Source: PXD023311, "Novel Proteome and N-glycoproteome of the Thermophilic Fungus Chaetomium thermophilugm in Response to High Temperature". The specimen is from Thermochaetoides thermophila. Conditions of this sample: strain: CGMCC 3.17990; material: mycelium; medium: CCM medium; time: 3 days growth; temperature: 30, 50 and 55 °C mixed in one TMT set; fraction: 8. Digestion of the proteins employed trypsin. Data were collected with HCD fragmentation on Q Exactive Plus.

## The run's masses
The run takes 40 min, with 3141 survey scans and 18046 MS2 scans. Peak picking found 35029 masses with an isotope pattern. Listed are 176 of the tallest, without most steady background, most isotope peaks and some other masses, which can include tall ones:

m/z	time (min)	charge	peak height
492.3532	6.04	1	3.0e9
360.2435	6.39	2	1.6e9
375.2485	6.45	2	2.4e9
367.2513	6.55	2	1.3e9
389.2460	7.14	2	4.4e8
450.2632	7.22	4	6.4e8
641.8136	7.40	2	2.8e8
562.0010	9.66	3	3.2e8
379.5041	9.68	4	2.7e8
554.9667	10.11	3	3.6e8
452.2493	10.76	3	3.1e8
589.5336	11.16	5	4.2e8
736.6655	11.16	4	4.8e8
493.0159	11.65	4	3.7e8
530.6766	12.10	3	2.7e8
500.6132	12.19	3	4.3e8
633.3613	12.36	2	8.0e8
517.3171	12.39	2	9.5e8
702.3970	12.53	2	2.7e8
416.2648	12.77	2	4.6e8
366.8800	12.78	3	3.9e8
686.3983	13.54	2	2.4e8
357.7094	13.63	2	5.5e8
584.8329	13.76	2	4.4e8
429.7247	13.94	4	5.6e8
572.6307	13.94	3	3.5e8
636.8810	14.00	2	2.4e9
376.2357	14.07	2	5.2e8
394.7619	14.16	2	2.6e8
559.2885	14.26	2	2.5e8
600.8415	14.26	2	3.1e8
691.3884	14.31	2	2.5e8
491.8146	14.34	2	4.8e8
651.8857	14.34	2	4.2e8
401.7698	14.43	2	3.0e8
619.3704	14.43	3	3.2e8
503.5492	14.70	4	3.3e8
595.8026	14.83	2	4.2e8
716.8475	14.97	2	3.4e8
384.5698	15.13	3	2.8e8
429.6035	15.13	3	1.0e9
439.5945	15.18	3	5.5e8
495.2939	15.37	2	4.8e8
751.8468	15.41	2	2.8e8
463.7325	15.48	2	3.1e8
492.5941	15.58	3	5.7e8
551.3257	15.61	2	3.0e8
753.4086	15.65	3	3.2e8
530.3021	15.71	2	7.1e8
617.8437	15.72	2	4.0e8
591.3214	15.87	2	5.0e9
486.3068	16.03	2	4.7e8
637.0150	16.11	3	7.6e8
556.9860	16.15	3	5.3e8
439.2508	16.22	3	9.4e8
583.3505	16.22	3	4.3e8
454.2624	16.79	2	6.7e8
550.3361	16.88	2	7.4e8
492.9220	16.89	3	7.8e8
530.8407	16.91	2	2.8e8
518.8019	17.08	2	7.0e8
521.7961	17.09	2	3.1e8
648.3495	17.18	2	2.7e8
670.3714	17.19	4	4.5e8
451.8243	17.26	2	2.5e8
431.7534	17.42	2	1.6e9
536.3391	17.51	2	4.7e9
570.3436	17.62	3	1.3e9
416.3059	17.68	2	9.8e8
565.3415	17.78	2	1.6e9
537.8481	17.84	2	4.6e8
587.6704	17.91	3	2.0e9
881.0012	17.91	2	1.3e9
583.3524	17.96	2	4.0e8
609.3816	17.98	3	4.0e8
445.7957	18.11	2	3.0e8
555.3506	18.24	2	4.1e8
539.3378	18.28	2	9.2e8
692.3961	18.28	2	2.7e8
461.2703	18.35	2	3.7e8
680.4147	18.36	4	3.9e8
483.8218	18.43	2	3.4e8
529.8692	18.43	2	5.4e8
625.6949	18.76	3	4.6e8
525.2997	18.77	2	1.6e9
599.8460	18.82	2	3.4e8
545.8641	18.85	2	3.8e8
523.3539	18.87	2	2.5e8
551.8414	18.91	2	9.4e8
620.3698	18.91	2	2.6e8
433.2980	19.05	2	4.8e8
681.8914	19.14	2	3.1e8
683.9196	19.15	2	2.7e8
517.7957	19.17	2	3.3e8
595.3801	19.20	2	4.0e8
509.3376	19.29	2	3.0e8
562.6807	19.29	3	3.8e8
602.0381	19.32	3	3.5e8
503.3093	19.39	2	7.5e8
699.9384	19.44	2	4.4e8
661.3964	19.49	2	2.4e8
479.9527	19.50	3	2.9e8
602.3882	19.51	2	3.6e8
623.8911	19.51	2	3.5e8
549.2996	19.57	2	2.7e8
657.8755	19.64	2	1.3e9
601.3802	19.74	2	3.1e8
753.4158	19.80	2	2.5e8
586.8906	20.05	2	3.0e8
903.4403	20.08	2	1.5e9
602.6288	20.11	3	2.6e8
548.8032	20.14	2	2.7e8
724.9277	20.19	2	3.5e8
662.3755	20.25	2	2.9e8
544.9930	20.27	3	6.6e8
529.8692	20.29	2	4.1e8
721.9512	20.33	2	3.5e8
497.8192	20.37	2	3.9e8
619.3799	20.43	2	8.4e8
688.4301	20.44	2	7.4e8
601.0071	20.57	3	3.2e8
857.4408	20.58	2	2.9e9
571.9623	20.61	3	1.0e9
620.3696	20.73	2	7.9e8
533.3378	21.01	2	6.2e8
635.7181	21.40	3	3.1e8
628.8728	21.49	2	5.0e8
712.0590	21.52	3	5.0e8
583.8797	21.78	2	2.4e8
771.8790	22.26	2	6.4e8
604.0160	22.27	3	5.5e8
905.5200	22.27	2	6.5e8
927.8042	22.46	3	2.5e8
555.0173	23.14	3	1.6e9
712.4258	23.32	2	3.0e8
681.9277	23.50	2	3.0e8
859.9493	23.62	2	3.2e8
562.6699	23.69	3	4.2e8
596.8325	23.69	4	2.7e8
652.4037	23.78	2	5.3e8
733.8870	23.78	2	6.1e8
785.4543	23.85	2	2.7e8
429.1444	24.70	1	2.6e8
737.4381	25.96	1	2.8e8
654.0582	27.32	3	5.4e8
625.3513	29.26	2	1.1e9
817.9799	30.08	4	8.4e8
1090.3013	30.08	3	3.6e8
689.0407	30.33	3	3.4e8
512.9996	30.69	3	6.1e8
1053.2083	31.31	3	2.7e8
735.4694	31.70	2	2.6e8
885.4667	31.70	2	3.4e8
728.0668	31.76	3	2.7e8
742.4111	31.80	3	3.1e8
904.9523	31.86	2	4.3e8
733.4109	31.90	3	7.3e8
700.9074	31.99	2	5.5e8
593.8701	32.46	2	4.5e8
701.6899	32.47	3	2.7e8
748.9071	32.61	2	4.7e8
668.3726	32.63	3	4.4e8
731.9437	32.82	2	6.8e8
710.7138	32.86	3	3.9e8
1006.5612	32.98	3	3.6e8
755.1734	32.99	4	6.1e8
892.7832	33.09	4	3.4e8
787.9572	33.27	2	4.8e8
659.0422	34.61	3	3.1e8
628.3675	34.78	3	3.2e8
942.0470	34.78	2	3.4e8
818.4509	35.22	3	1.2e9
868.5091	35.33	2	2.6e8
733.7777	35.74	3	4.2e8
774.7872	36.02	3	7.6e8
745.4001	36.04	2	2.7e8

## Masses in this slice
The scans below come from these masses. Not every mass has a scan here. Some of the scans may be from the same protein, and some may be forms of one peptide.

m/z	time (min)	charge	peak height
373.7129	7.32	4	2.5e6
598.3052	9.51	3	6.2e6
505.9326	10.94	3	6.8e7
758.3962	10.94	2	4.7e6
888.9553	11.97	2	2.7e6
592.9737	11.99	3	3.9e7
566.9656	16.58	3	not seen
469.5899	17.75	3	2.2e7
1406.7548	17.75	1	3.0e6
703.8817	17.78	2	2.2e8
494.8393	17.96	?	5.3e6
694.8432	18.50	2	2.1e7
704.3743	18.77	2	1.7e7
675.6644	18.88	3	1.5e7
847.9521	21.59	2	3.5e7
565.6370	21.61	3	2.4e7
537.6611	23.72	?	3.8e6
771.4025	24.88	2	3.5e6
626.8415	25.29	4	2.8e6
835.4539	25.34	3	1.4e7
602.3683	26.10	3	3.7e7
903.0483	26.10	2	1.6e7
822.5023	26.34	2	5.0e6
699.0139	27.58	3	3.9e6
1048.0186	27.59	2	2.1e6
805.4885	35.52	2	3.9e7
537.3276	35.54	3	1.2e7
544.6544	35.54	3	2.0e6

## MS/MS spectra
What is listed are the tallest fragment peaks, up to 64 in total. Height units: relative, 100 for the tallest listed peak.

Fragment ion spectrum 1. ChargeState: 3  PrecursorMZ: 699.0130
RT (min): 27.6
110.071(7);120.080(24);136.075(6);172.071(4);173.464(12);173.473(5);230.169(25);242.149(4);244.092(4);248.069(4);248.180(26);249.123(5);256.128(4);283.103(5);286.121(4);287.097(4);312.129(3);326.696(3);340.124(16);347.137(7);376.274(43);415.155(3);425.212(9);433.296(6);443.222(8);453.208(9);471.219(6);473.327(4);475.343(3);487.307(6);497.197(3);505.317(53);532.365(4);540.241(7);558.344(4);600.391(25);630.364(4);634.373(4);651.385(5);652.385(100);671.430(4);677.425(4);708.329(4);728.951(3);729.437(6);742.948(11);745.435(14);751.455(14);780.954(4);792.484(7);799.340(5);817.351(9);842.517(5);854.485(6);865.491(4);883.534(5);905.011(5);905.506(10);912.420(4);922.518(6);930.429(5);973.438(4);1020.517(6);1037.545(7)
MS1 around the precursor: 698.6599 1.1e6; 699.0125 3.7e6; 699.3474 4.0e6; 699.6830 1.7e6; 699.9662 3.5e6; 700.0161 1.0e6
Peak annotations:
y1: 376.274
y2: 505.317
y3: 652.385
y3++: 326.696
y4: 751.455
y5: 865.491
y6: 922.518
y7: 1037.545
b3: 244.092
b6: 471.219
b9: 817.351
b10: 930.429
y2-H2O: 487.307
y3-H2O: 634.373
y7-NH3: 1020.517
b4-H2O: 283.103
b5-H2O: 340.124
b6-H2O: 453.208
b7-H2O: 540.241
b9-H2O: 799.340
b10-H2O: 912.420
a6: 443.222
int GN: 172.071
int LQ: 242.149
int SC(+57.02): 248.069
int DGN: 287.097
int SC(+57.02)V: 347.137
int QDGN: 415.155
imm(F): 120.080
whole tag: 230.169
Best match: EGGGGISC(+57.02)VLQDGNVFEK(+229.16)
Match confidence: 99%
From: coproporphyrinogen oxidase (CTHT_0005000, G0RY10, Chaetomium thermophilum)

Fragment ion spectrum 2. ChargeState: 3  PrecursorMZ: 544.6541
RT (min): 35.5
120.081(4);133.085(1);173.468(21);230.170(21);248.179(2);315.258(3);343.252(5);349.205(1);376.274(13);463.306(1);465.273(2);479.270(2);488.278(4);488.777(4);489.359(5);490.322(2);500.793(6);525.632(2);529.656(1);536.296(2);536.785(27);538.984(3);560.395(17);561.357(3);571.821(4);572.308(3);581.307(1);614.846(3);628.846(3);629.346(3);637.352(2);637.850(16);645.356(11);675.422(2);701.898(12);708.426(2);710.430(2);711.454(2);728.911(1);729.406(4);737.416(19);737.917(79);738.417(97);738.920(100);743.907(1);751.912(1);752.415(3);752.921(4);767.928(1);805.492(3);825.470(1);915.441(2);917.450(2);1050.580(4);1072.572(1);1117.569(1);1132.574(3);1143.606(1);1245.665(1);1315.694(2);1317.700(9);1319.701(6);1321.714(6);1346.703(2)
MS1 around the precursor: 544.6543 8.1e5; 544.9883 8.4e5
Peak annotations:
y1: 376.274
y2: 489.359
y3: 560.395
y4++: 349.205
y5: 825.470
y8++: 571.821
y9++: 645.356
b1: 343.252
b2: 490.322
b3: 561.357
b4: 708.426
b8: 1143.606
a1: 315.258
p-NH3+++: 538.984
imm(F): 120.081
whole tag: 230.170
Best match: (+229.16)-LFAFVQDALK(+229.16) with a sodium ion in place of a proton (+21.982 Da); the site is not settled
Match confidence: 40%
From: coproporphyrinogen oxidase (CTHT_0005000, G0RY10, Chaetomium thermophilum), if the peptide is right

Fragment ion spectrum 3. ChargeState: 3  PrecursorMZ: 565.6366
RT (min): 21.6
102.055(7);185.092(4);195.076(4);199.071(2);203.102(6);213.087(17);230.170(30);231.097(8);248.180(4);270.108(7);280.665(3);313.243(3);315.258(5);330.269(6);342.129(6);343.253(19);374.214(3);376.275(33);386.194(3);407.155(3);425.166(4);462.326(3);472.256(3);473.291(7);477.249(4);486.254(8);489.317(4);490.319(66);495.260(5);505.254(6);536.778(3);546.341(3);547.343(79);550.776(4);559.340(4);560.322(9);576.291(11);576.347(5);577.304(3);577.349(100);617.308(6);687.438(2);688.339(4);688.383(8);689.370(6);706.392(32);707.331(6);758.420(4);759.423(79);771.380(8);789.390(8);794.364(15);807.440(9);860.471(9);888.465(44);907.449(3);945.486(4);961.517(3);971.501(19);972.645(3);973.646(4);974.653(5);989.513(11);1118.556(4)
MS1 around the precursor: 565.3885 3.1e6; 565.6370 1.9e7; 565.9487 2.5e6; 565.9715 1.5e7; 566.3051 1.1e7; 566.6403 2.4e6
Peak annotations:
y1: 376.275
y3: 577.349
y4: 706.392
y5: 807.440
b1: 343.253
b2: 490.319
b3: 547.343
b5: 759.423
b6: 888.465
b7: 989.513
b8: 1118.556
y2-NH3: 473.291
y3-H2O: 559.340
y3-NH3: 560.322
y3-NH3++: 280.665
y4-H2O: 688.383
y4-NH3: 689.370
b7-H2O: 971.501
a1: 315.258
a2: 462.326
a6: 860.471
a7: 961.517
int PD-CO: 185.092
int ET-CO: 203.102
int PD: 213.087
int ET: 231.097
int GPD: 270.108
int PDE: 342.129
imm(E): 102.055
whole tag: 230.170
Best match: (+229.16)-LFGPDETESNK(+229.16)
Match confidence: 99%
From: Phosphoketolase-like protein (CTHT_0017250, G0S2H5, Chaetomium thermophilum)
Further peaks fit a co-eluting peptide: (+229.16)-DGAGSATLSMAMAGAR/3 at m/z 565.95, with y4 374.214, y5 505.254, y6 576.291, b5 617.308, y7 707.331, b7 789.390, y8 794.364, y9 907.449

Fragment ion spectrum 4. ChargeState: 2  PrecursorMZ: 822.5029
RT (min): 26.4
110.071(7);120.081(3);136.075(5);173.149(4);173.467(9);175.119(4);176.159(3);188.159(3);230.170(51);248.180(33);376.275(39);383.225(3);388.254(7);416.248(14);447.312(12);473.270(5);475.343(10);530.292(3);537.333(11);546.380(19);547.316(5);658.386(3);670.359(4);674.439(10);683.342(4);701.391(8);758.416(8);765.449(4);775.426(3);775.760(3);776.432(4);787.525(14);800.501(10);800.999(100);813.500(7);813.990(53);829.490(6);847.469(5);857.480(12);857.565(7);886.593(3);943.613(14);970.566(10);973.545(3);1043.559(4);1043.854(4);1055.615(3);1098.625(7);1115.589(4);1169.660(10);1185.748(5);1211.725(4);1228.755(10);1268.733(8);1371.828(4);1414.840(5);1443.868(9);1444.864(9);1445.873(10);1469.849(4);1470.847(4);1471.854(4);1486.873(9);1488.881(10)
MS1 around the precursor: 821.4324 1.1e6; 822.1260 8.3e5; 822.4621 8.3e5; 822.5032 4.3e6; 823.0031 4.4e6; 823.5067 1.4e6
Peak annotations:
y1: 376.275
y3: 546.380
y6: 886.593
y7: 943.613
b3: 701.391
b4: 758.416
b7: 1098.625
b8: 1211.725
b9: 1268.733
p-H2O++: 813.500
p-NH3++: 813.990
whole tag: 230.170
Best match: (+229.16)-ERWGLNLLGK(+229.16)
Match confidence: 35%
From: NADAR domain-containing protein (CTHT_0056460, G0SC99, Chaetomium thermophilum), if the peptide is right

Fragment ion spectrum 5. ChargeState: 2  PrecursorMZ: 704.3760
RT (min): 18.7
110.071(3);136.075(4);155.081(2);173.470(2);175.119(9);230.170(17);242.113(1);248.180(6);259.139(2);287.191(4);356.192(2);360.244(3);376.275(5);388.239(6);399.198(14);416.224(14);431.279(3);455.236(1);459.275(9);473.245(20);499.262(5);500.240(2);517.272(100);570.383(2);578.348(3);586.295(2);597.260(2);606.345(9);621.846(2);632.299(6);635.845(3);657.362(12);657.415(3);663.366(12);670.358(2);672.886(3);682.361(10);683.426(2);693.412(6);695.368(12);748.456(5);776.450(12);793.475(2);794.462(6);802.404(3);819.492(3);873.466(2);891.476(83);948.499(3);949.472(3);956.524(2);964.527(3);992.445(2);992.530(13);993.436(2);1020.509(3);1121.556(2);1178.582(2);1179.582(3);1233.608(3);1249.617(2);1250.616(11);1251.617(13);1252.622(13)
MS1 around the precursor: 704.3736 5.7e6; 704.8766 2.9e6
Peak annotations:
y1: 175.119
y4: 416.224
y5: 517.272
y6: 632.299
y8: 802.404
y9: 949.472
y10: 1020.509
y11: 1121.556
b1: 287.191
b2: 388.239
b3: 459.275
b4: 606.345
b5: 663.366
b6: 776.450
b7: 891.476
b8: 992.530
y4-NH3: 399.198
y5-H2O: 499.262
y5-NH3: 500.240
b7-H2O: 873.466
a2: 360.244
a3: 431.279
a4: 578.348
a6: 748.456
a8: 964.527
p-H2O++: 695.368
int PG: 155.081
int PGS: 242.113
whole tag: 230.170
Best match: (+229.16)-GTAFGLN(+0.98)TPGSR
Match confidence: 99%
From: coproporphyrinogen oxidase (CTHT_0005000, G0RY10, Chaetomium thermophilum)

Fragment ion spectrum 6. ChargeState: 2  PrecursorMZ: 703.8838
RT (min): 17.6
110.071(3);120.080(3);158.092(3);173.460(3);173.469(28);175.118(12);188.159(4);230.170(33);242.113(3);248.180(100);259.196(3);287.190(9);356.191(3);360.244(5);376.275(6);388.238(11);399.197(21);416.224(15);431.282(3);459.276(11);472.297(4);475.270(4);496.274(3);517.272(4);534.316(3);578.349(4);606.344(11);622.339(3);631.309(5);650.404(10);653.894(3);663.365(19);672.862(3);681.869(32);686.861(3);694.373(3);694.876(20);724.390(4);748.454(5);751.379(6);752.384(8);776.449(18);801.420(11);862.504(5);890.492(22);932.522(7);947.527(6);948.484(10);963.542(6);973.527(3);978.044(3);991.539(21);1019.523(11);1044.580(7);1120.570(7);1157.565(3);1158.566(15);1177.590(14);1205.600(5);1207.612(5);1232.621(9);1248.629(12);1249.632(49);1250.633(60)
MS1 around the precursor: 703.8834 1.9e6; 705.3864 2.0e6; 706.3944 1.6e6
Relative to scan 5, the neutral mass is about 0.98 Da lighter. The peaks in common include scan 5's b2, b3, b4, b5, b6, y1, y4 and y5. Moved by the same mass: that scan's b7 to 890.492, b8 to 991.539, y6 to 631.309, y8 to 801.420, y9 to 948.484.
Peak annotations:
y1: 175.118
y4: 416.224
y5: 517.272
y6: 631.309
y8: 801.420
y9: 948.484
y10: 1019.523
y11: 1120.570
b1: 287.190
b2: 388.238
b3: 459.276
b4: 606.344
b5: 663.365
b6: 776.449
b7: 890.492
b8: 991.539
y1-NH3: 158.092
y4-NH3: 399.197
b8-H2O: 973.527
a1: 259.196
a2: 360.244
a3: 431.282
a4: 578.349
a6: 748.454
a8: 963.542
p-H2O++: 694.876
int PGS: 242.113
imm(F): 120.080
whole tag: 230.170
Best match: (+229.16)-GTAFGLNTPGSR
Match confidence: 99%
From: coproporphyrinogen oxidase (CTHT_0005000, G0RY10, Chaetomium thermophilum)

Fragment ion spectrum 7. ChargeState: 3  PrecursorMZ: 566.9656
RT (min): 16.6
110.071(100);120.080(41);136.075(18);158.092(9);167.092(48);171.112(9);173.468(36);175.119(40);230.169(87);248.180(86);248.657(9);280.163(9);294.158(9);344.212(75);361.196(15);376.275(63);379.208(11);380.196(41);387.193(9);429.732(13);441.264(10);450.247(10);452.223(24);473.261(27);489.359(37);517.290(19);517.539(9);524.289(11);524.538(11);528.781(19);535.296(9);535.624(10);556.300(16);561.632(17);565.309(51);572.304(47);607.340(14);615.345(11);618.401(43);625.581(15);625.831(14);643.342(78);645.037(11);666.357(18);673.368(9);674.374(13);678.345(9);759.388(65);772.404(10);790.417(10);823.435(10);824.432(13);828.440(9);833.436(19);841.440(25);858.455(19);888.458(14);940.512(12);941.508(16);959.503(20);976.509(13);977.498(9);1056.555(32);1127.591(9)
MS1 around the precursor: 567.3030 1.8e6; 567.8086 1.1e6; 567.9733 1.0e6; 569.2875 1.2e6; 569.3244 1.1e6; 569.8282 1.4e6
Peak annotations:
y1: 175.119
y3: 452.223
y4: 565.309
y5: 759.388
y5++: 380.196
y6: 858.455
y6++: 429.732
y7: 959.503
y8: 1056.555
y8++: 528.781
y9: 1127.591
y11++: 678.345
b1: 344.212
b2: 441.264
b3: 572.304
b4: 643.342
b6: 841.440
b7: 940.512
y1-NH3: 158.092
b6-H2O: 823.435
a4: 615.345
imm(H): 110.071
imm(Y): 136.075
whole tag: 230.169
Best match: (+229.16)-NPMAPTVH(+57.02)LNYR
Match confidence: 90%
From: coproporphyrinogen oxidase (CTHT_0005000, G0RY10, Chaetomium thermophilum)

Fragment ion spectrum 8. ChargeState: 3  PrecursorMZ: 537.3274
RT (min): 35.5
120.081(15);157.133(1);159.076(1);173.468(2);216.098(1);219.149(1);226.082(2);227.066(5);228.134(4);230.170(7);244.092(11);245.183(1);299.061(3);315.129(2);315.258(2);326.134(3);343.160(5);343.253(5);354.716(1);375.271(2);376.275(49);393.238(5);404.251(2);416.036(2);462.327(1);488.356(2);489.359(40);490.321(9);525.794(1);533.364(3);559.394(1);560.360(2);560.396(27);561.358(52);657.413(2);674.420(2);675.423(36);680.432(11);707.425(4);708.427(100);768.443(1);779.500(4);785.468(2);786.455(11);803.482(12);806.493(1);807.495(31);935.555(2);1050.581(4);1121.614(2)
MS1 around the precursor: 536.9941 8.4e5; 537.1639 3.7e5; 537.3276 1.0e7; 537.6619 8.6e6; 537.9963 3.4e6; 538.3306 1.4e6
Peak annotations:
y1: 376.275
y2: 489.359
y2++: 245.183
y3: 560.396
y4: 675.423
y5: 803.482
b1: 343.253
b2: 490.321
b3: 561.358
b4: 708.427
b5: 807.495
b6: 935.555
b7: 1050.581
b8: 1121.614
y4-H2O: 657.413
y5-H2O: 785.468
y5-NH3: 786.455
y5-H2O++: 393.238
a1: 315.258
a2: 462.327
a3: 533.364
a4: 680.432
a5: 779.500
int QD-CO: 216.098
int VQ: 228.134
int QD: 244.092
int QDA: 315.129
int VQD: 343.160
imm(F): 120.081
whole tag: 230.170
Best match: (+229.16)-LFAFVQDALK(+229.16)
Match confidence: 99%
From: coproporphyrinogen oxidase (CTHT_0005000, G0RY10, Chaetomium thermophilum)

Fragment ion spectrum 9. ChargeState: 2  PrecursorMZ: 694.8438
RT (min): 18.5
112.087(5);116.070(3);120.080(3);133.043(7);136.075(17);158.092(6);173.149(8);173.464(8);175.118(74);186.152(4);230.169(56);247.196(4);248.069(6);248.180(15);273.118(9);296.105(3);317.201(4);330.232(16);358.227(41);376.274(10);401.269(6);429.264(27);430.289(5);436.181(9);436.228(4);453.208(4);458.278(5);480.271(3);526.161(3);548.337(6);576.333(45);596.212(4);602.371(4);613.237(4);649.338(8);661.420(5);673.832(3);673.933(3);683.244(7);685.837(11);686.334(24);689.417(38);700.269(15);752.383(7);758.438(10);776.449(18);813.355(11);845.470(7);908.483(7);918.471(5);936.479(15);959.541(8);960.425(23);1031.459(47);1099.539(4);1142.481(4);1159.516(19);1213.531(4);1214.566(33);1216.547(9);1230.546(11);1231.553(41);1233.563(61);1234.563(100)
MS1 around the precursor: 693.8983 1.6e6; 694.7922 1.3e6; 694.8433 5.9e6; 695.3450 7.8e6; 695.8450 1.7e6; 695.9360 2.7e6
Peak annotations:
y1: 175.118
y3: 453.208
y4: 613.237
y5: 700.269
y6: 813.355
y7: 960.425
y8: 1031.459
b1: 358.227
b2: 429.264
b3: 576.333
b4: 689.417
b5: 776.449
b6: 936.479
b7: 1099.539
b8: 1214.566
y1-NH3: 158.092
y2-NH3: 273.118
y3-NH3: 436.181
y4-NH3: 596.212
y5-NH3: 683.244
b5-H2O: 758.438
b6-H2O: 918.471
a1: 330.232
a2: 401.269
a3: 548.337
a4: 661.420
a6: 908.483
p-H2O++: 685.837
p-NH3++: 686.334
int SC(+57.02): 248.069
int SC(+57.02)YD: 526.161
imm(R-NH3): 112.087
imm(F): 120.080
imm(C(cam)): 133.043
imm(Y): 136.075
whole tag: 230.169
Best match: (+229.16)-QAFISC(+57.02)YDR
Match confidence: 99%
From: Endonuclease (CTHT_0069470, G0SHB9, Chaetomium thermophilum)

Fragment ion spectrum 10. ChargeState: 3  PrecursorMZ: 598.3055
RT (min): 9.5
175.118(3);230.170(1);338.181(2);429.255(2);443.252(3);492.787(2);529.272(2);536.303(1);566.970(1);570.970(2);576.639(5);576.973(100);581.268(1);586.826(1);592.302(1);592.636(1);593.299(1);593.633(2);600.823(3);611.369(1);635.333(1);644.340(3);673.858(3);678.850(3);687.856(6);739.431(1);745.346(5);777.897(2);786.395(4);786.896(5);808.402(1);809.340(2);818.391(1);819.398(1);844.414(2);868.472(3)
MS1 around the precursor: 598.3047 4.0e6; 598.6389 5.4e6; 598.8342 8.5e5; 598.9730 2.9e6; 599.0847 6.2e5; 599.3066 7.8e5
Peak annotations:
y1: 175.118
y7: 809.340
b5++: 443.252
b6++: 492.787
b7++: 536.303
b8++: 600.823
b9++: 644.340
b10++: 687.856
y5-CH4SO: 529.272
y7-CH4SO: 745.346
y8-CH4SO: 844.414
b3-NH3: 611.369
b4-NH3: 739.431
b5-NH3: 868.472
b9-H2O++: 635.333
b10-H2O++: 678.850
p-CH4SO+++: 576.973
p-H2O+++: 592.302
p-NH3+++: 592.636
whole tag: 230.170
Best match: (+229.16)-LREQEVSESSPM(+15.99)R
Match confidence: 99%
From: coproporphyrinogen oxidase (CTHT_0005000, G0RY10, Chaetomium thermophilum)

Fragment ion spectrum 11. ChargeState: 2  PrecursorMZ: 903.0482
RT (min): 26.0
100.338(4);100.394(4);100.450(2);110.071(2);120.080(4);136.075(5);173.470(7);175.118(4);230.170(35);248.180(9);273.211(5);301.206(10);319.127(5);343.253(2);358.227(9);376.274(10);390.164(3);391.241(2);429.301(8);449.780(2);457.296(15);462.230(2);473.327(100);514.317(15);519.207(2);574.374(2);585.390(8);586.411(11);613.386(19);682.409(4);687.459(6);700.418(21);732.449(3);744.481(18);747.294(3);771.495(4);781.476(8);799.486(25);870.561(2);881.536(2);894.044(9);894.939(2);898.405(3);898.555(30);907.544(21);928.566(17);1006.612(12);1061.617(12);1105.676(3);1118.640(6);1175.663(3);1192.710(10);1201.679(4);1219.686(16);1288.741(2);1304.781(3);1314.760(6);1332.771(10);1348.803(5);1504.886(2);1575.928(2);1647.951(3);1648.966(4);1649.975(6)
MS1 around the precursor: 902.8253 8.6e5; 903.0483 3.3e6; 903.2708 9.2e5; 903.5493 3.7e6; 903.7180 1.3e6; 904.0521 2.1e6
Peak annotations:
y1: 376.274
y2: 473.327
y3: 586.411
y4: 687.459
y5: 744.481
y6: 907.544
y7: 1006.612
y8: 1105.676
y9: 1192.710
y11: 1348.803
y13: 1504.886
b1: 301.206
b2: 358.227
b3: 457.296
b4: 514.317
b5: 613.386
b6: 700.418
b7: 799.486
b8: 898.555
b9: 1061.617
b10: 1118.640
b11: 1219.686
b12: 1332.771
b6-H2O: 682.409
b7-H2O: 781.476
b11-H2O: 1201.679
b12-H2O: 1314.760
a1: 273.211
a3: 429.301
a5: 585.390
a7: 771.495
a8: 870.561
a12: 1304.781
p-H2O++: 894.044
imm(Y): 136.075
whole tag: 230.170
Best match: (+229.16)-AGVGVSVVYGTLPK(+229.16)
Match confidence: 99%
From: coproporphyrinogen oxidase (CTHT_0005000, G0RY10, Chaetomium thermophilum)

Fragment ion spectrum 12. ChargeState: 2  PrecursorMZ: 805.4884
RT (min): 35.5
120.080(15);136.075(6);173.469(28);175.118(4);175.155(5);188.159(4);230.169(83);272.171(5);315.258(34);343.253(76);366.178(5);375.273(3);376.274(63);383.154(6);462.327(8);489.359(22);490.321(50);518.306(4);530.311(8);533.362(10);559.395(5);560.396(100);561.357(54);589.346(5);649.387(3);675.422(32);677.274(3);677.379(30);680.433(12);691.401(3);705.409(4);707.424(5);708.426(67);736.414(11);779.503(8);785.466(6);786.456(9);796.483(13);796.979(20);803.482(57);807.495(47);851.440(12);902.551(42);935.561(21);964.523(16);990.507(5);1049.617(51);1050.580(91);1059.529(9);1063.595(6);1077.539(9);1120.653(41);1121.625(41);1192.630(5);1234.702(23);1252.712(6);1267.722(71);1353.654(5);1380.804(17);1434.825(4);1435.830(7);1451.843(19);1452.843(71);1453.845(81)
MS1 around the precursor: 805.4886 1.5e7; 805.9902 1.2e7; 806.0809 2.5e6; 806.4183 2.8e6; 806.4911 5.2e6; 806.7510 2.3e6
Same neutral mass as scan 8, at another charge and at about the same time. The peaks in common include that scan's b6, b7, b8, y1, y2, y3, y4 and y5.
Peak annotations:
y1: 376.274
y2: 489.359
y3: 560.396
y4: 675.422
y5: 803.482
y6: 902.551
y7: 1049.617
y8: 1120.653
y9: 1267.722
b1: 343.253
b2: 490.321
b3: 561.357
b4: 708.426
b5: 807.495
b6: 935.561
b7: 1050.580
b8: 1121.625
b9: 1234.702
y5-H2O: 785.466
y5-NH3: 786.456
a1: 315.258
a2: 462.327
a3: 533.362
a4: 680.433
a5: 779.503
p-H2O++: 796.483
p-NH3++: 796.979
int FAF: 366.178
imm(F): 120.080
whole tag: 230.169
Best match: (+229.16)-LFAFVQDALK(+229.16)
Match confidence: 99%
From: coproporphyrinogen oxidase (CTHT_0005000, G0RY10, Chaetomium thermophilum)

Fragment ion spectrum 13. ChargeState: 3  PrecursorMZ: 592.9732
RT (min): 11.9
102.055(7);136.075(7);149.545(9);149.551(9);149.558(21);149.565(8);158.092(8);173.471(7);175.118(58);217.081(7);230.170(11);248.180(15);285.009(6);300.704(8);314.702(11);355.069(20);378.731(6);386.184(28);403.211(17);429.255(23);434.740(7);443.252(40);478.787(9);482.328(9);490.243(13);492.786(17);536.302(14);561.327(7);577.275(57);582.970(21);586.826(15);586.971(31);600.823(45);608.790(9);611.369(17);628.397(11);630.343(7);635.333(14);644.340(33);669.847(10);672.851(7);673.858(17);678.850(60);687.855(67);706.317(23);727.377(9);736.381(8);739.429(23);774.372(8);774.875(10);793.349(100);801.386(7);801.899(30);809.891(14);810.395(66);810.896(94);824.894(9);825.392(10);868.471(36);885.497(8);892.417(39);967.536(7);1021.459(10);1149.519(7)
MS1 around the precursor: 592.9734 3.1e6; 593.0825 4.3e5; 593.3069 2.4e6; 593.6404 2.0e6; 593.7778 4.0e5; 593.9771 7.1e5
Against scan 10, the neutral mass is about 16.00 Da lighter. The peaks in common include scan 10's b5++, b6++, b7++, b8++, b9++, b10++ and y1. Moved by the same mass: that scan's y7 to 793.349.
Peak annotations:
y1: 175.118
y3: 403.211
y4: 490.243
y5: 577.275
y6: 706.317
y7: 793.349
y8: 892.417
y9: 1021.459
y10: 1149.519
b3: 628.397
b3++: 314.702
b4++: 378.731
b5: 885.497
b5++: 443.252
b6++: 492.786
b7++: 536.302
b8++: 600.823
b9++: 644.340
b10++: 687.855
b11++: 736.381
b12++: 801.899
y1-NH3: 158.092
y3-NH3: 386.184
b2-NH3: 482.328
b3-NH3: 611.369
b4-NH3: 739.429
b5-NH3: 868.471
b5-NH3++: 434.740
b6-NH3: 967.536
b9-H2O++: 635.333
b10-H2O++: 678.850
b11-H2O++: 727.377
p-H2O+++: 586.971
int SE: 217.081
imm(E): 102.055
whole tag: 230.170
Best match: (+229.16)-LREQEVSESSPMR
Match confidence: 99%
From: coproporphyrinogen oxidase (CTHT_0005000, G0RY10, Chaetomium thermophilum)

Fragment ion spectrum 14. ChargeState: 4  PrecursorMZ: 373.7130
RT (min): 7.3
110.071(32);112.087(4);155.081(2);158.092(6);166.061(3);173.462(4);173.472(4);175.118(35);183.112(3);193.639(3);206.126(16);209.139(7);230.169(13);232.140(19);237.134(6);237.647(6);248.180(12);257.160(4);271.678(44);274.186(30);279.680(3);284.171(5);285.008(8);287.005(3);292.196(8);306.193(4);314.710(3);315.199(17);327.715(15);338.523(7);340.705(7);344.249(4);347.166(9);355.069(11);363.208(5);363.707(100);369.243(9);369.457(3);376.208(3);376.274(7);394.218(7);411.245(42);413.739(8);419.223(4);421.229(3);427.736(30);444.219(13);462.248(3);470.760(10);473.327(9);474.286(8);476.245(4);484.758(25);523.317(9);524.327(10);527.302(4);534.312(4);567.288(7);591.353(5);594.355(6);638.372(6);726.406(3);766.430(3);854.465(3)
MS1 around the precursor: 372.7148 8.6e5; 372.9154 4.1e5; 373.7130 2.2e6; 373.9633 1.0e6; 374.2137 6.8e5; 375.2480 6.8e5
Peak annotations:
y1: 175.118
y2: 274.186
y3: 411.245
y3++: 206.126
y4: 524.327
y5: 638.372
y6: 766.430
b1++: 193.639
b4++: 306.193
b5: 726.406
b5++: 363.707
b6: 854.465
b6++: 427.736
b7++: 484.758
y1-NH3: 158.092
y2-NH3: 257.160
y3-NH3: 394.218
b3-NH3: 523.317
b4-NH3: 594.355
b6-NH3++: 419.223
b7-NH3++: 476.245
p-NH3++++: 369.457
int PG: 155.081
int HV-CO: 209.139
int HV: 237.134
imm(H): 110.071
imm(R-NH3): 112.087
whole tag: 230.169
Best match: (+229.16)-RPGAN(+0.98)QNLHVR
Match confidence: 99%
From: Phosphoketolase-like protein (CTHT_0017250, G0S2H5, Chaetomium thermophilum)

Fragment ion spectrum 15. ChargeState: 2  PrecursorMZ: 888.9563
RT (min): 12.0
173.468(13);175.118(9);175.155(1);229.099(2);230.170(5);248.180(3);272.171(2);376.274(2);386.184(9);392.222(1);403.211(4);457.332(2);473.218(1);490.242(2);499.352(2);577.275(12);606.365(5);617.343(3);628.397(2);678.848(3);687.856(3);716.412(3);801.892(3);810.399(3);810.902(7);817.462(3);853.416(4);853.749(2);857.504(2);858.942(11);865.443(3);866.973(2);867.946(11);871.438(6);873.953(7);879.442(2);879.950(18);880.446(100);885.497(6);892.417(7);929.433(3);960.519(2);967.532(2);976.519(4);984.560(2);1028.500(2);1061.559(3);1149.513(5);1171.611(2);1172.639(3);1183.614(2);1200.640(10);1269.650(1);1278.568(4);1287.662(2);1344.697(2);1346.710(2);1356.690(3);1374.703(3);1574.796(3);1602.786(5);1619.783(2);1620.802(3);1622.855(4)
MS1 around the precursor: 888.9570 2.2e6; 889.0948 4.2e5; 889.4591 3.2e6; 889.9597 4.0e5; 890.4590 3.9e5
The same neutral mass as scan 13, at another charge and at about the same time. The peaks in common include that scan's b5, b10++, y1, y3, y4, y5, y8 and y10.
Peak annotations:
y1: 175.118
y3: 403.211
y4: 490.242
y5: 577.275
y8: 892.417
y10: 1149.513
y11: 1278.568
b2: 499.352
b3: 628.397
b5: 885.497
b6: 984.560
b8: 1200.640
b9: 1287.662
b10: 1374.703
b10++: 687.856
b12: 1602.786
y3-NH3: 386.184
y4-NH3: 473.218
b6-NH3: 967.532
b8-NH3: 1183.614
b9-H2O: 1269.650
b10-H2O: 1356.690
b10-H2O++: 678.848
a5: 857.504
a8: 1172.639
a10: 1346.710
a12: 1574.796
p-H2O++: 879.950
p-NH3++: 880.446
int PM: 229.099
whole tag: 230.170
Best match: (+229.16)-LREQEVSESSPMR
Match confidence: 99%
From: coproporphyrinogen oxidase (CTHT_0005000, G0RY10, Chaetomium thermophilum)
Further peaks fit a co-eluting peptide: (+229.16)-GQTTVTAPADTEK(+229.16)/2 at m/z 888.99, with y1 376.274, y3 606.365, b4 617.343, b5 716.412, b6 817.462, y7 960.519, y8 1061.559, b10 1171.611

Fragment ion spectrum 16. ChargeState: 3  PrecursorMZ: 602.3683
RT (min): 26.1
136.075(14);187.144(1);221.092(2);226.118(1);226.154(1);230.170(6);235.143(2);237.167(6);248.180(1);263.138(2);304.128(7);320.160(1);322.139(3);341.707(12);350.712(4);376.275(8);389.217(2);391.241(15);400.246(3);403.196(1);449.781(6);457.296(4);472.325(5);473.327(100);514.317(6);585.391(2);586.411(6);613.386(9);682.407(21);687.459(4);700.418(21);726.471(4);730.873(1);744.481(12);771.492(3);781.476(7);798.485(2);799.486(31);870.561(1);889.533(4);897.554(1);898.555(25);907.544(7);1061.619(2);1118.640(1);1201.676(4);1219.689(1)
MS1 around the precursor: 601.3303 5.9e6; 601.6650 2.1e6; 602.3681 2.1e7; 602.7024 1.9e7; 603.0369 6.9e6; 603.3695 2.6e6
Same neutral mass as scan 11, in a different charge state and at about the same time. Shared peaks include scan 11's b10, b11, y1, y2, y3, y4, y5 and y6.
Peak annotations:
y1: 376.275
y2: 473.327
y2++: 237.167
y3: 586.411
y4: 687.459
y5: 744.481
y6: 907.544
b3: 457.296
b4: 514.317
b5: 613.386
b6: 700.418
b7: 799.486
b8: 898.555
b9: 1061.619
b10: 1118.640
b11: 1219.689
y5-H2O: 726.471
y6-H2O: 889.533
b6-H2O: 682.407
b7-H2O: 781.476
b11-H2O: 1201.676
a5: 585.391
a7: 771.492
a8: 870.561
int YG: 221.092
int VY-CO: 235.143
int VY: 263.138
int YGT-H2O: 304.128
int VYG: 320.160
int YGT: 322.139
imm(Y): 136.075
whole tag: 230.170
Best match: (+229.16)-AGVGVSVVYGTLPK(+229.16)
Match confidence: 99%
From: coproporphyrinogen oxidase (CTHT_0005000, G0RY10, Chaetomium thermophilum)

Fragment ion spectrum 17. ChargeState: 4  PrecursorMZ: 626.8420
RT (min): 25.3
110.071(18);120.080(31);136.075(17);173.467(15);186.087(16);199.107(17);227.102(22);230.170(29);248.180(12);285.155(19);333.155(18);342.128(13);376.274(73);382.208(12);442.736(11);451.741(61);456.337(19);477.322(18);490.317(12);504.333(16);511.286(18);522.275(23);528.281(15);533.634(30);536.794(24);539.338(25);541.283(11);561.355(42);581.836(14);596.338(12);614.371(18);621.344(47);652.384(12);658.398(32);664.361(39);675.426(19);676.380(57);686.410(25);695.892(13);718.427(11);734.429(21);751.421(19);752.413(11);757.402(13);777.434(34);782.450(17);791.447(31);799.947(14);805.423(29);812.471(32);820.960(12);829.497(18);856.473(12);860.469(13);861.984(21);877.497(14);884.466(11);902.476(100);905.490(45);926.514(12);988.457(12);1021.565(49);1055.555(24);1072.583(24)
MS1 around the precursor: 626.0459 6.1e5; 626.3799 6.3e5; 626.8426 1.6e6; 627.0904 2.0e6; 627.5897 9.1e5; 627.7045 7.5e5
Peak annotations:
y1: 376.274
y2: 539.338
y3: 686.410
y6: 1021.565
y6++: 511.286
y8++: 596.338
y11++: 751.421
y12++: 799.947
y12+++: 533.634
b2: 522.275
b3: 621.344
b4: 734.429
b5: 791.447
b6: 905.490
b17-H2O++: 1055.555
a6: 877.497
int IGN: 285.155
int IGNP: 382.208
imm(H): 110.071
imm(F): 120.080
imm(Y): 136.075
whole tag: 230.170
Best match: (+229.16)-YEVIGNPPNVAVPTHFYK(+229.16) with an M+1 precursor
Match confidence: 65%
Alternatives: (+229.16)-YEVIGNPPN(+0.98)VAVPTHFYK(+229.16) (15%); (+229.16)-YEVIGN(+0.98)PPNVAVPTHFYK(+229.16) (5%)
From: Endonuclease (CTHT_0069470, G0SHB9, Chaetomium thermophilum)

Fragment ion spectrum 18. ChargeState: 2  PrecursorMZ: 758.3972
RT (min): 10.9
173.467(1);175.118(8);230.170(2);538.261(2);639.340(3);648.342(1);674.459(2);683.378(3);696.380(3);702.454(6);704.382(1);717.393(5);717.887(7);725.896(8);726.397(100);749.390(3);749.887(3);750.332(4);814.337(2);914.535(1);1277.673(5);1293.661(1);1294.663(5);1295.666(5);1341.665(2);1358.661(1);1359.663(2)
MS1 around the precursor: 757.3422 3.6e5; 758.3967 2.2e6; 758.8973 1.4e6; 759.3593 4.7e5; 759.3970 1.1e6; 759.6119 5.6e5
Peak annotations:
y1: 175.118
y4: 538.261
y6: 814.337
b2: 702.454
b7: 1341.665
b4-CH4SO: 914.535
b7-CH4SO: 1277.673
a2: 674.459
p-CH4SO++: 726.397
p-H2O++: 749.390
p-NH3++: 749.887
whole tag: 230.170
Best match: (+229.16)-K(+229.16)DM(+15.99)EFTDR
Match confidence: 90%
From: coproporphyrinogen oxidase (CTHT_0005000, G0RY10, Chaetomium thermophilum)

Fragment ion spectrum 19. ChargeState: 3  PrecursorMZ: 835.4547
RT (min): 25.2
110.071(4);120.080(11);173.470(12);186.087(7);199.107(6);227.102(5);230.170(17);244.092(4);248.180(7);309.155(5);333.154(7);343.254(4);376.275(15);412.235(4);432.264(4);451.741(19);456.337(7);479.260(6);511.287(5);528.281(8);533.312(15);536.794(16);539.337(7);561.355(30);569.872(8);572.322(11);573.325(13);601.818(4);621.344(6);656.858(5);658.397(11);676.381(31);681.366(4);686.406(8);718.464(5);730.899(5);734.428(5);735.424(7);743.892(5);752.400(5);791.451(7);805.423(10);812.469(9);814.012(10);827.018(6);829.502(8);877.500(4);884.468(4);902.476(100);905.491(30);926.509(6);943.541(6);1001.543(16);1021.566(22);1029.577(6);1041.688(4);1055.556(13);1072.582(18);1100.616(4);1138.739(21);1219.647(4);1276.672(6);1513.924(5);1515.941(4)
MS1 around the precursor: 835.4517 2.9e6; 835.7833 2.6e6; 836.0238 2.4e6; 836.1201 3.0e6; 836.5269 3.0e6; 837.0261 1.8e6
Peak annotations:
y1: 376.275
y2: 539.337
y3: 686.406
y4++: 412.235
y6: 1021.566
y6++: 511.287
b3: 621.344
b4: 734.428
b5: 791.451
b6: 905.491
a6: 877.500
imm(H): 110.071
imm(F): 120.080
whole tag: 230.170
Best match: (+229.16)-YEVIGNPPN(+0.98)VAVPTHFYK(+229.16)
Match confidence: 70%
Alternatives: (+229.16)-YEVIGNPPNVAVPTHFYK(+229.16) with an M+1 precursor (20%)
From: Endonuclease (CTHT_0069470, G0SHB9, Chaetomium thermophilum)

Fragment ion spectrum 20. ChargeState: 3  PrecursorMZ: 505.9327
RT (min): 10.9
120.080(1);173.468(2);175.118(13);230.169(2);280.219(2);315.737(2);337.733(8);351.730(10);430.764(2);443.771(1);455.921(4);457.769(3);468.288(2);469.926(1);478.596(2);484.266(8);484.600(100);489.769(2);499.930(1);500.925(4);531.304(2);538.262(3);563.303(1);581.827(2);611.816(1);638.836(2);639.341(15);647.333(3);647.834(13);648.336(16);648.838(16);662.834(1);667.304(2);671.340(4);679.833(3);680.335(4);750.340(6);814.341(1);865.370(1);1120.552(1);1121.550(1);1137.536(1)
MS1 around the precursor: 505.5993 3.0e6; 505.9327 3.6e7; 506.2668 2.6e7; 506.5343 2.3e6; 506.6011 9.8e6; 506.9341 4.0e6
The same neutral mass as scan 18, in a different charge state and at about the same time. Recurring here: scan 18's y1, y4 and y6.
Peak annotations:
y1: 175.118
y4: 538.262
y5: 667.304
y6: 814.341
b2++: 351.730
b4++: 489.769
b5++: 563.303
b7++: 671.340
y6-CH4SO: 750.340
y7-CH4SO: 865.370
p-CH4SO+++: 484.600
p-H2O+++: 499.930
imm(F): 120.080
whole tag: 230.169
Best match: (+229.16)-K(+229.16)DM(+15.99)EFTDR
Match confidence: 90%
From: coproporphyrinogen oxidase (CTHT_0005000, G0RY10, Chaetomium thermophilum)

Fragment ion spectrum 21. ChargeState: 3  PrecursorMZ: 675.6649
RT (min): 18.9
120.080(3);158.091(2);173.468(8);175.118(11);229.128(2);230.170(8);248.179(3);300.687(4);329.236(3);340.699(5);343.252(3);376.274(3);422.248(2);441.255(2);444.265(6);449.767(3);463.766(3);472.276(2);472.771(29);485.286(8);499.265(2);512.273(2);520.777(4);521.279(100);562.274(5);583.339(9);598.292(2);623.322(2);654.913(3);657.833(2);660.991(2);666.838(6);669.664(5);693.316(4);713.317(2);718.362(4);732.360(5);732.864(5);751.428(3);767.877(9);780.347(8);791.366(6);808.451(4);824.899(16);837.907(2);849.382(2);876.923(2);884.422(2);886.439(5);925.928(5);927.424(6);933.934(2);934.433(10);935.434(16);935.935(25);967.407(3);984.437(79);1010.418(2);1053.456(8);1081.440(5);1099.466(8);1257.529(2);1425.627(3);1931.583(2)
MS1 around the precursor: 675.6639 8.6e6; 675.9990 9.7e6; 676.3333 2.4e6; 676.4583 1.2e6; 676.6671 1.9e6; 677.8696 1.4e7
Peak annotations:
y1: 175.118
y5: 562.274
y6: 693.316
y7: 780.347
y8: 927.424
y9: 984.437
y10: 1099.466
y12: 1257.529
y14: 1425.627
y14++: 713.317
y15++: 791.366
b1: 329.236
b2: 444.265
b3++: 300.687
b7++: 463.766
b8++: 521.279
b10++: 623.322
b11++: 666.838
b12++: 732.360
b13++: 767.877
b14++: 824.899
b16++: 925.928
y1-NH3: 158.091
y2-NH3: 229.128
y9-NH3: 967.407
b3-NH3: 583.339
b4-NH3++: 340.699
b5-NH3: 751.428
b6-NH3: 808.451
b8-H2O++: 512.273
b11-H2O++: 657.833
p-H2O+++: 669.664
imm(F): 120.080
whole tag: 230.170
b12++ iso1: 732.864
Best match: (+229.16)-VDRPAGTN(+0.98)GFSMANMAR
Match confidence: 99%
From: Phosphoketolase-like protein (CTHT_0017250, G0S2H5, Chaetomium thermophilum)

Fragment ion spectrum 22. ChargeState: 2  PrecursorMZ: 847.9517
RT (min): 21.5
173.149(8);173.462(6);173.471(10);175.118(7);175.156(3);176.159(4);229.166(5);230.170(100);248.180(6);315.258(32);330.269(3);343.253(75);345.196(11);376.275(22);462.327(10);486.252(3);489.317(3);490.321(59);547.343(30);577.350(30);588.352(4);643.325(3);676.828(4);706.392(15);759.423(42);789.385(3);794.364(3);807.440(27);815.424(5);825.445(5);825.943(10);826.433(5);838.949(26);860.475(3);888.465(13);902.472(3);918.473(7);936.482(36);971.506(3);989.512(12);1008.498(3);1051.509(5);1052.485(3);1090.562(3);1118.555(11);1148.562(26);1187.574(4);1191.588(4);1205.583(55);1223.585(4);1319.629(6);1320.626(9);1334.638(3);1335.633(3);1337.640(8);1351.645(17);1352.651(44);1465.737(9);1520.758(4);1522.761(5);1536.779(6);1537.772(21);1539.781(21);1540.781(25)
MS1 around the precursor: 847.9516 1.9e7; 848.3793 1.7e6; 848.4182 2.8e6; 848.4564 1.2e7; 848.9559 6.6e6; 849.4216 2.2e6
Same neutral mass as scan 3, in a different charge state and at about the same time. The peaks in common include that scan's b5, b6, b7, b8, y1, y3, y4 and y5.
Peak annotations:
y1: 376.275
y3: 577.350
y4: 706.392
y5: 807.440
y6: 936.482
y7: 1051.509
y8: 1148.562
y10: 1352.651
y10++: 676.828
b1: 343.253
b2: 490.321
b3: 547.343
b5: 759.423
b6: 888.465
b7: 989.512
b8: 1118.555
b9: 1205.583
b10: 1319.629
y6-H2O: 918.473
y10-H2O: 1334.638
y10-NH3: 1335.633
b7-H2O: 971.506
b9-H2O: 1187.574
a1: 315.258
a2: 462.327
a6: 860.475
a8: 1090.562
p-H2O++: 838.949
whole tag: 230.170
b10 iso1: 1320.626
Best match: (+229.16)-LFGPDETESNK(+229.16)
Match confidence: 99%
From: Phosphoketolase-like protein (CTHT_0017250, G0S2H5, Chaetomium thermophilum)
Further peaks fit a co-eluting peptide: (+229.16)-DGAGSATLSMAMAGAR/2 at m/z 848.42, with y1 175.118, y8 794.364, b8 902.472, y10 1008.498, b11 1191.588, y13 1223.585, y15 1351.645

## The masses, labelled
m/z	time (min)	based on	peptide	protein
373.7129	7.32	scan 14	(+229.16)-RPGAN(+0.98)QNLHVR	Phosphoketolase-like protein (G0S2H5)
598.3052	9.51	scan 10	(+229.16)-LREQEVSESSPM(+15.99)R	coproporphyrinogen oxidase (G0RY10)
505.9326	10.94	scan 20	(+229.16)-K(+229.16)DM(+15.99)EFTDR	coproporphyrinogen oxidase (G0RY10)
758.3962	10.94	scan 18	(+229.16)-K(+229.16)DM(+15.99)EFTDR	coproporphyrinogen oxidase (G0RY10)
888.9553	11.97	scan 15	(+229.16)-LREQEVSESSPMR	coproporphyrinogen oxidase (G0RY10)
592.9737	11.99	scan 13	(+229.16)-LREQEVSESSPMR	coproporphyrinogen oxidase (G0RY10)
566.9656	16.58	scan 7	(+229.16)-NPMAPTVH(+57.02)LNYR	coproporphyrinogen oxidase (G0RY10)
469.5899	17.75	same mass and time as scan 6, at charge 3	(+229.16)-GTAFGLNTPGSR	coproporphyrinogen oxidase (G0RY10)
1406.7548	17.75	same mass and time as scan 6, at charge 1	(+229.16)-GTAFGLNTPGSR	coproporphyrinogen oxidase (G0RY10)
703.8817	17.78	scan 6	(+229.16)-GTAFGLNTPGSR	coproporphyrinogen oxidase (G0RY10)
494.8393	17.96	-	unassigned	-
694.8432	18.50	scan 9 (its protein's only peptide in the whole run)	(+229.16)-QAFISC(+57.02)YDR	Endonuclease (G0SHB9) (rests on one peptide)
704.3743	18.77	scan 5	(+229.16)-GTAFGLN(+0.98)TPGSR	coproporphyrinogen oxidase (G0RY10)
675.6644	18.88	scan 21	(+229.16)-VDRPAGTN(+0.98)GFSMANMAR	Phosphoketolase-like protein (G0S2H5)
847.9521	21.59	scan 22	(+229.16)-LFGPDETESNK(+229.16)	Phosphoketolase-like protein (G0S2H5)
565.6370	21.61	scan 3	(+229.16)-LFGPDETESNK(+229.16)	Phosphoketolase-like protein (G0S2H5)
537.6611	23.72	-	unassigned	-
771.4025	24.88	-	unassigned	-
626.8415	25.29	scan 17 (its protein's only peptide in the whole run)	(+229.16)-YEVIGNPPNVAVPTHFYK(+229.16) with an M+1 precursor (uncertain)	Endonuclease (G0SHB9) (rests on one peptide)
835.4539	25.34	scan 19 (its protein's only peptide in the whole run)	(+229.16)-YEVIGNPPN(+0.98)VAVPTHFYK(+229.16) (uncertain)	Endonuclease (G0SHB9) (rests on one peptide)
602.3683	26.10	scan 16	(+229.16)-AGVGVSVVYGTLPK(+229.16)	coproporphyrinogen oxidase (G0RY10)
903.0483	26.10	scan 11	(+229.16)-AGVGVSVVYGTLPK(+229.16)	coproporphyrinogen oxidase (G0RY10)
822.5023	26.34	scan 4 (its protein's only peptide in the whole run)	(+229.16)-ERWGLNLLGK(+229.16) (only a guess)	NADAR domain-containing protein (G0SC99), if the peptide is right (rests on one peptide)
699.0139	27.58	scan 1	EGGGGISC(+57.02)VLQDGNVFEK(+229.16)	coproporphyrinogen oxidase (G0RY10)
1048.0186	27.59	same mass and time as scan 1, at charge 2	EGGGGISC(+57.02)VLQDGNVFEK(+229.16)	coproporphyrinogen oxidase (G0RY10)
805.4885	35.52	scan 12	(+229.16)-LFAFVQDALK(+229.16)	coproporphyrinogen oxidase (G0RY10)
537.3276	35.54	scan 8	(+229.16)-LFAFVQDALK(+229.16)	coproporphyrinogen oxidase (G0RY10)
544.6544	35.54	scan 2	(+229.16)-LFAFVQDALK(+229.16) and a sodium ion in place of a proton (+21.982 Da), position not fixed by the fragments (only a guess)	coproporphyrinogen oxidase (G0RY10), if the peptide is right

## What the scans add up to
- Scans 1, 5, 6, 7, 8, 10, 11, 12, 13, 15, 16, 18 and 20: 7 peptides of coproporphyrinogen oxidase (CTHT_0005000, G0RY10, Chaetomium thermophilum). These scans cover residues 13-25, 60-91, 129-140, 234-243, 257-264 and 286-297 of its 337 residues. Scan 2 may belong here too.
- Scans 3, 14, 21 and 22: 3 peptides of Phosphoketolase-like protein (CTHT_0017250, G0S2H5, Chaetomium thermophilum). These scans cover residues 405-421, 436-446 and 725-735 of its 829 residues.
- Scans 9, 17 and 19: 2 peptides of Endonuclease (CTHT_0069470, G0SHB9, Chaetomium thermophilum). These scans cover residues 109-117 and 248-265 of its 350 residues.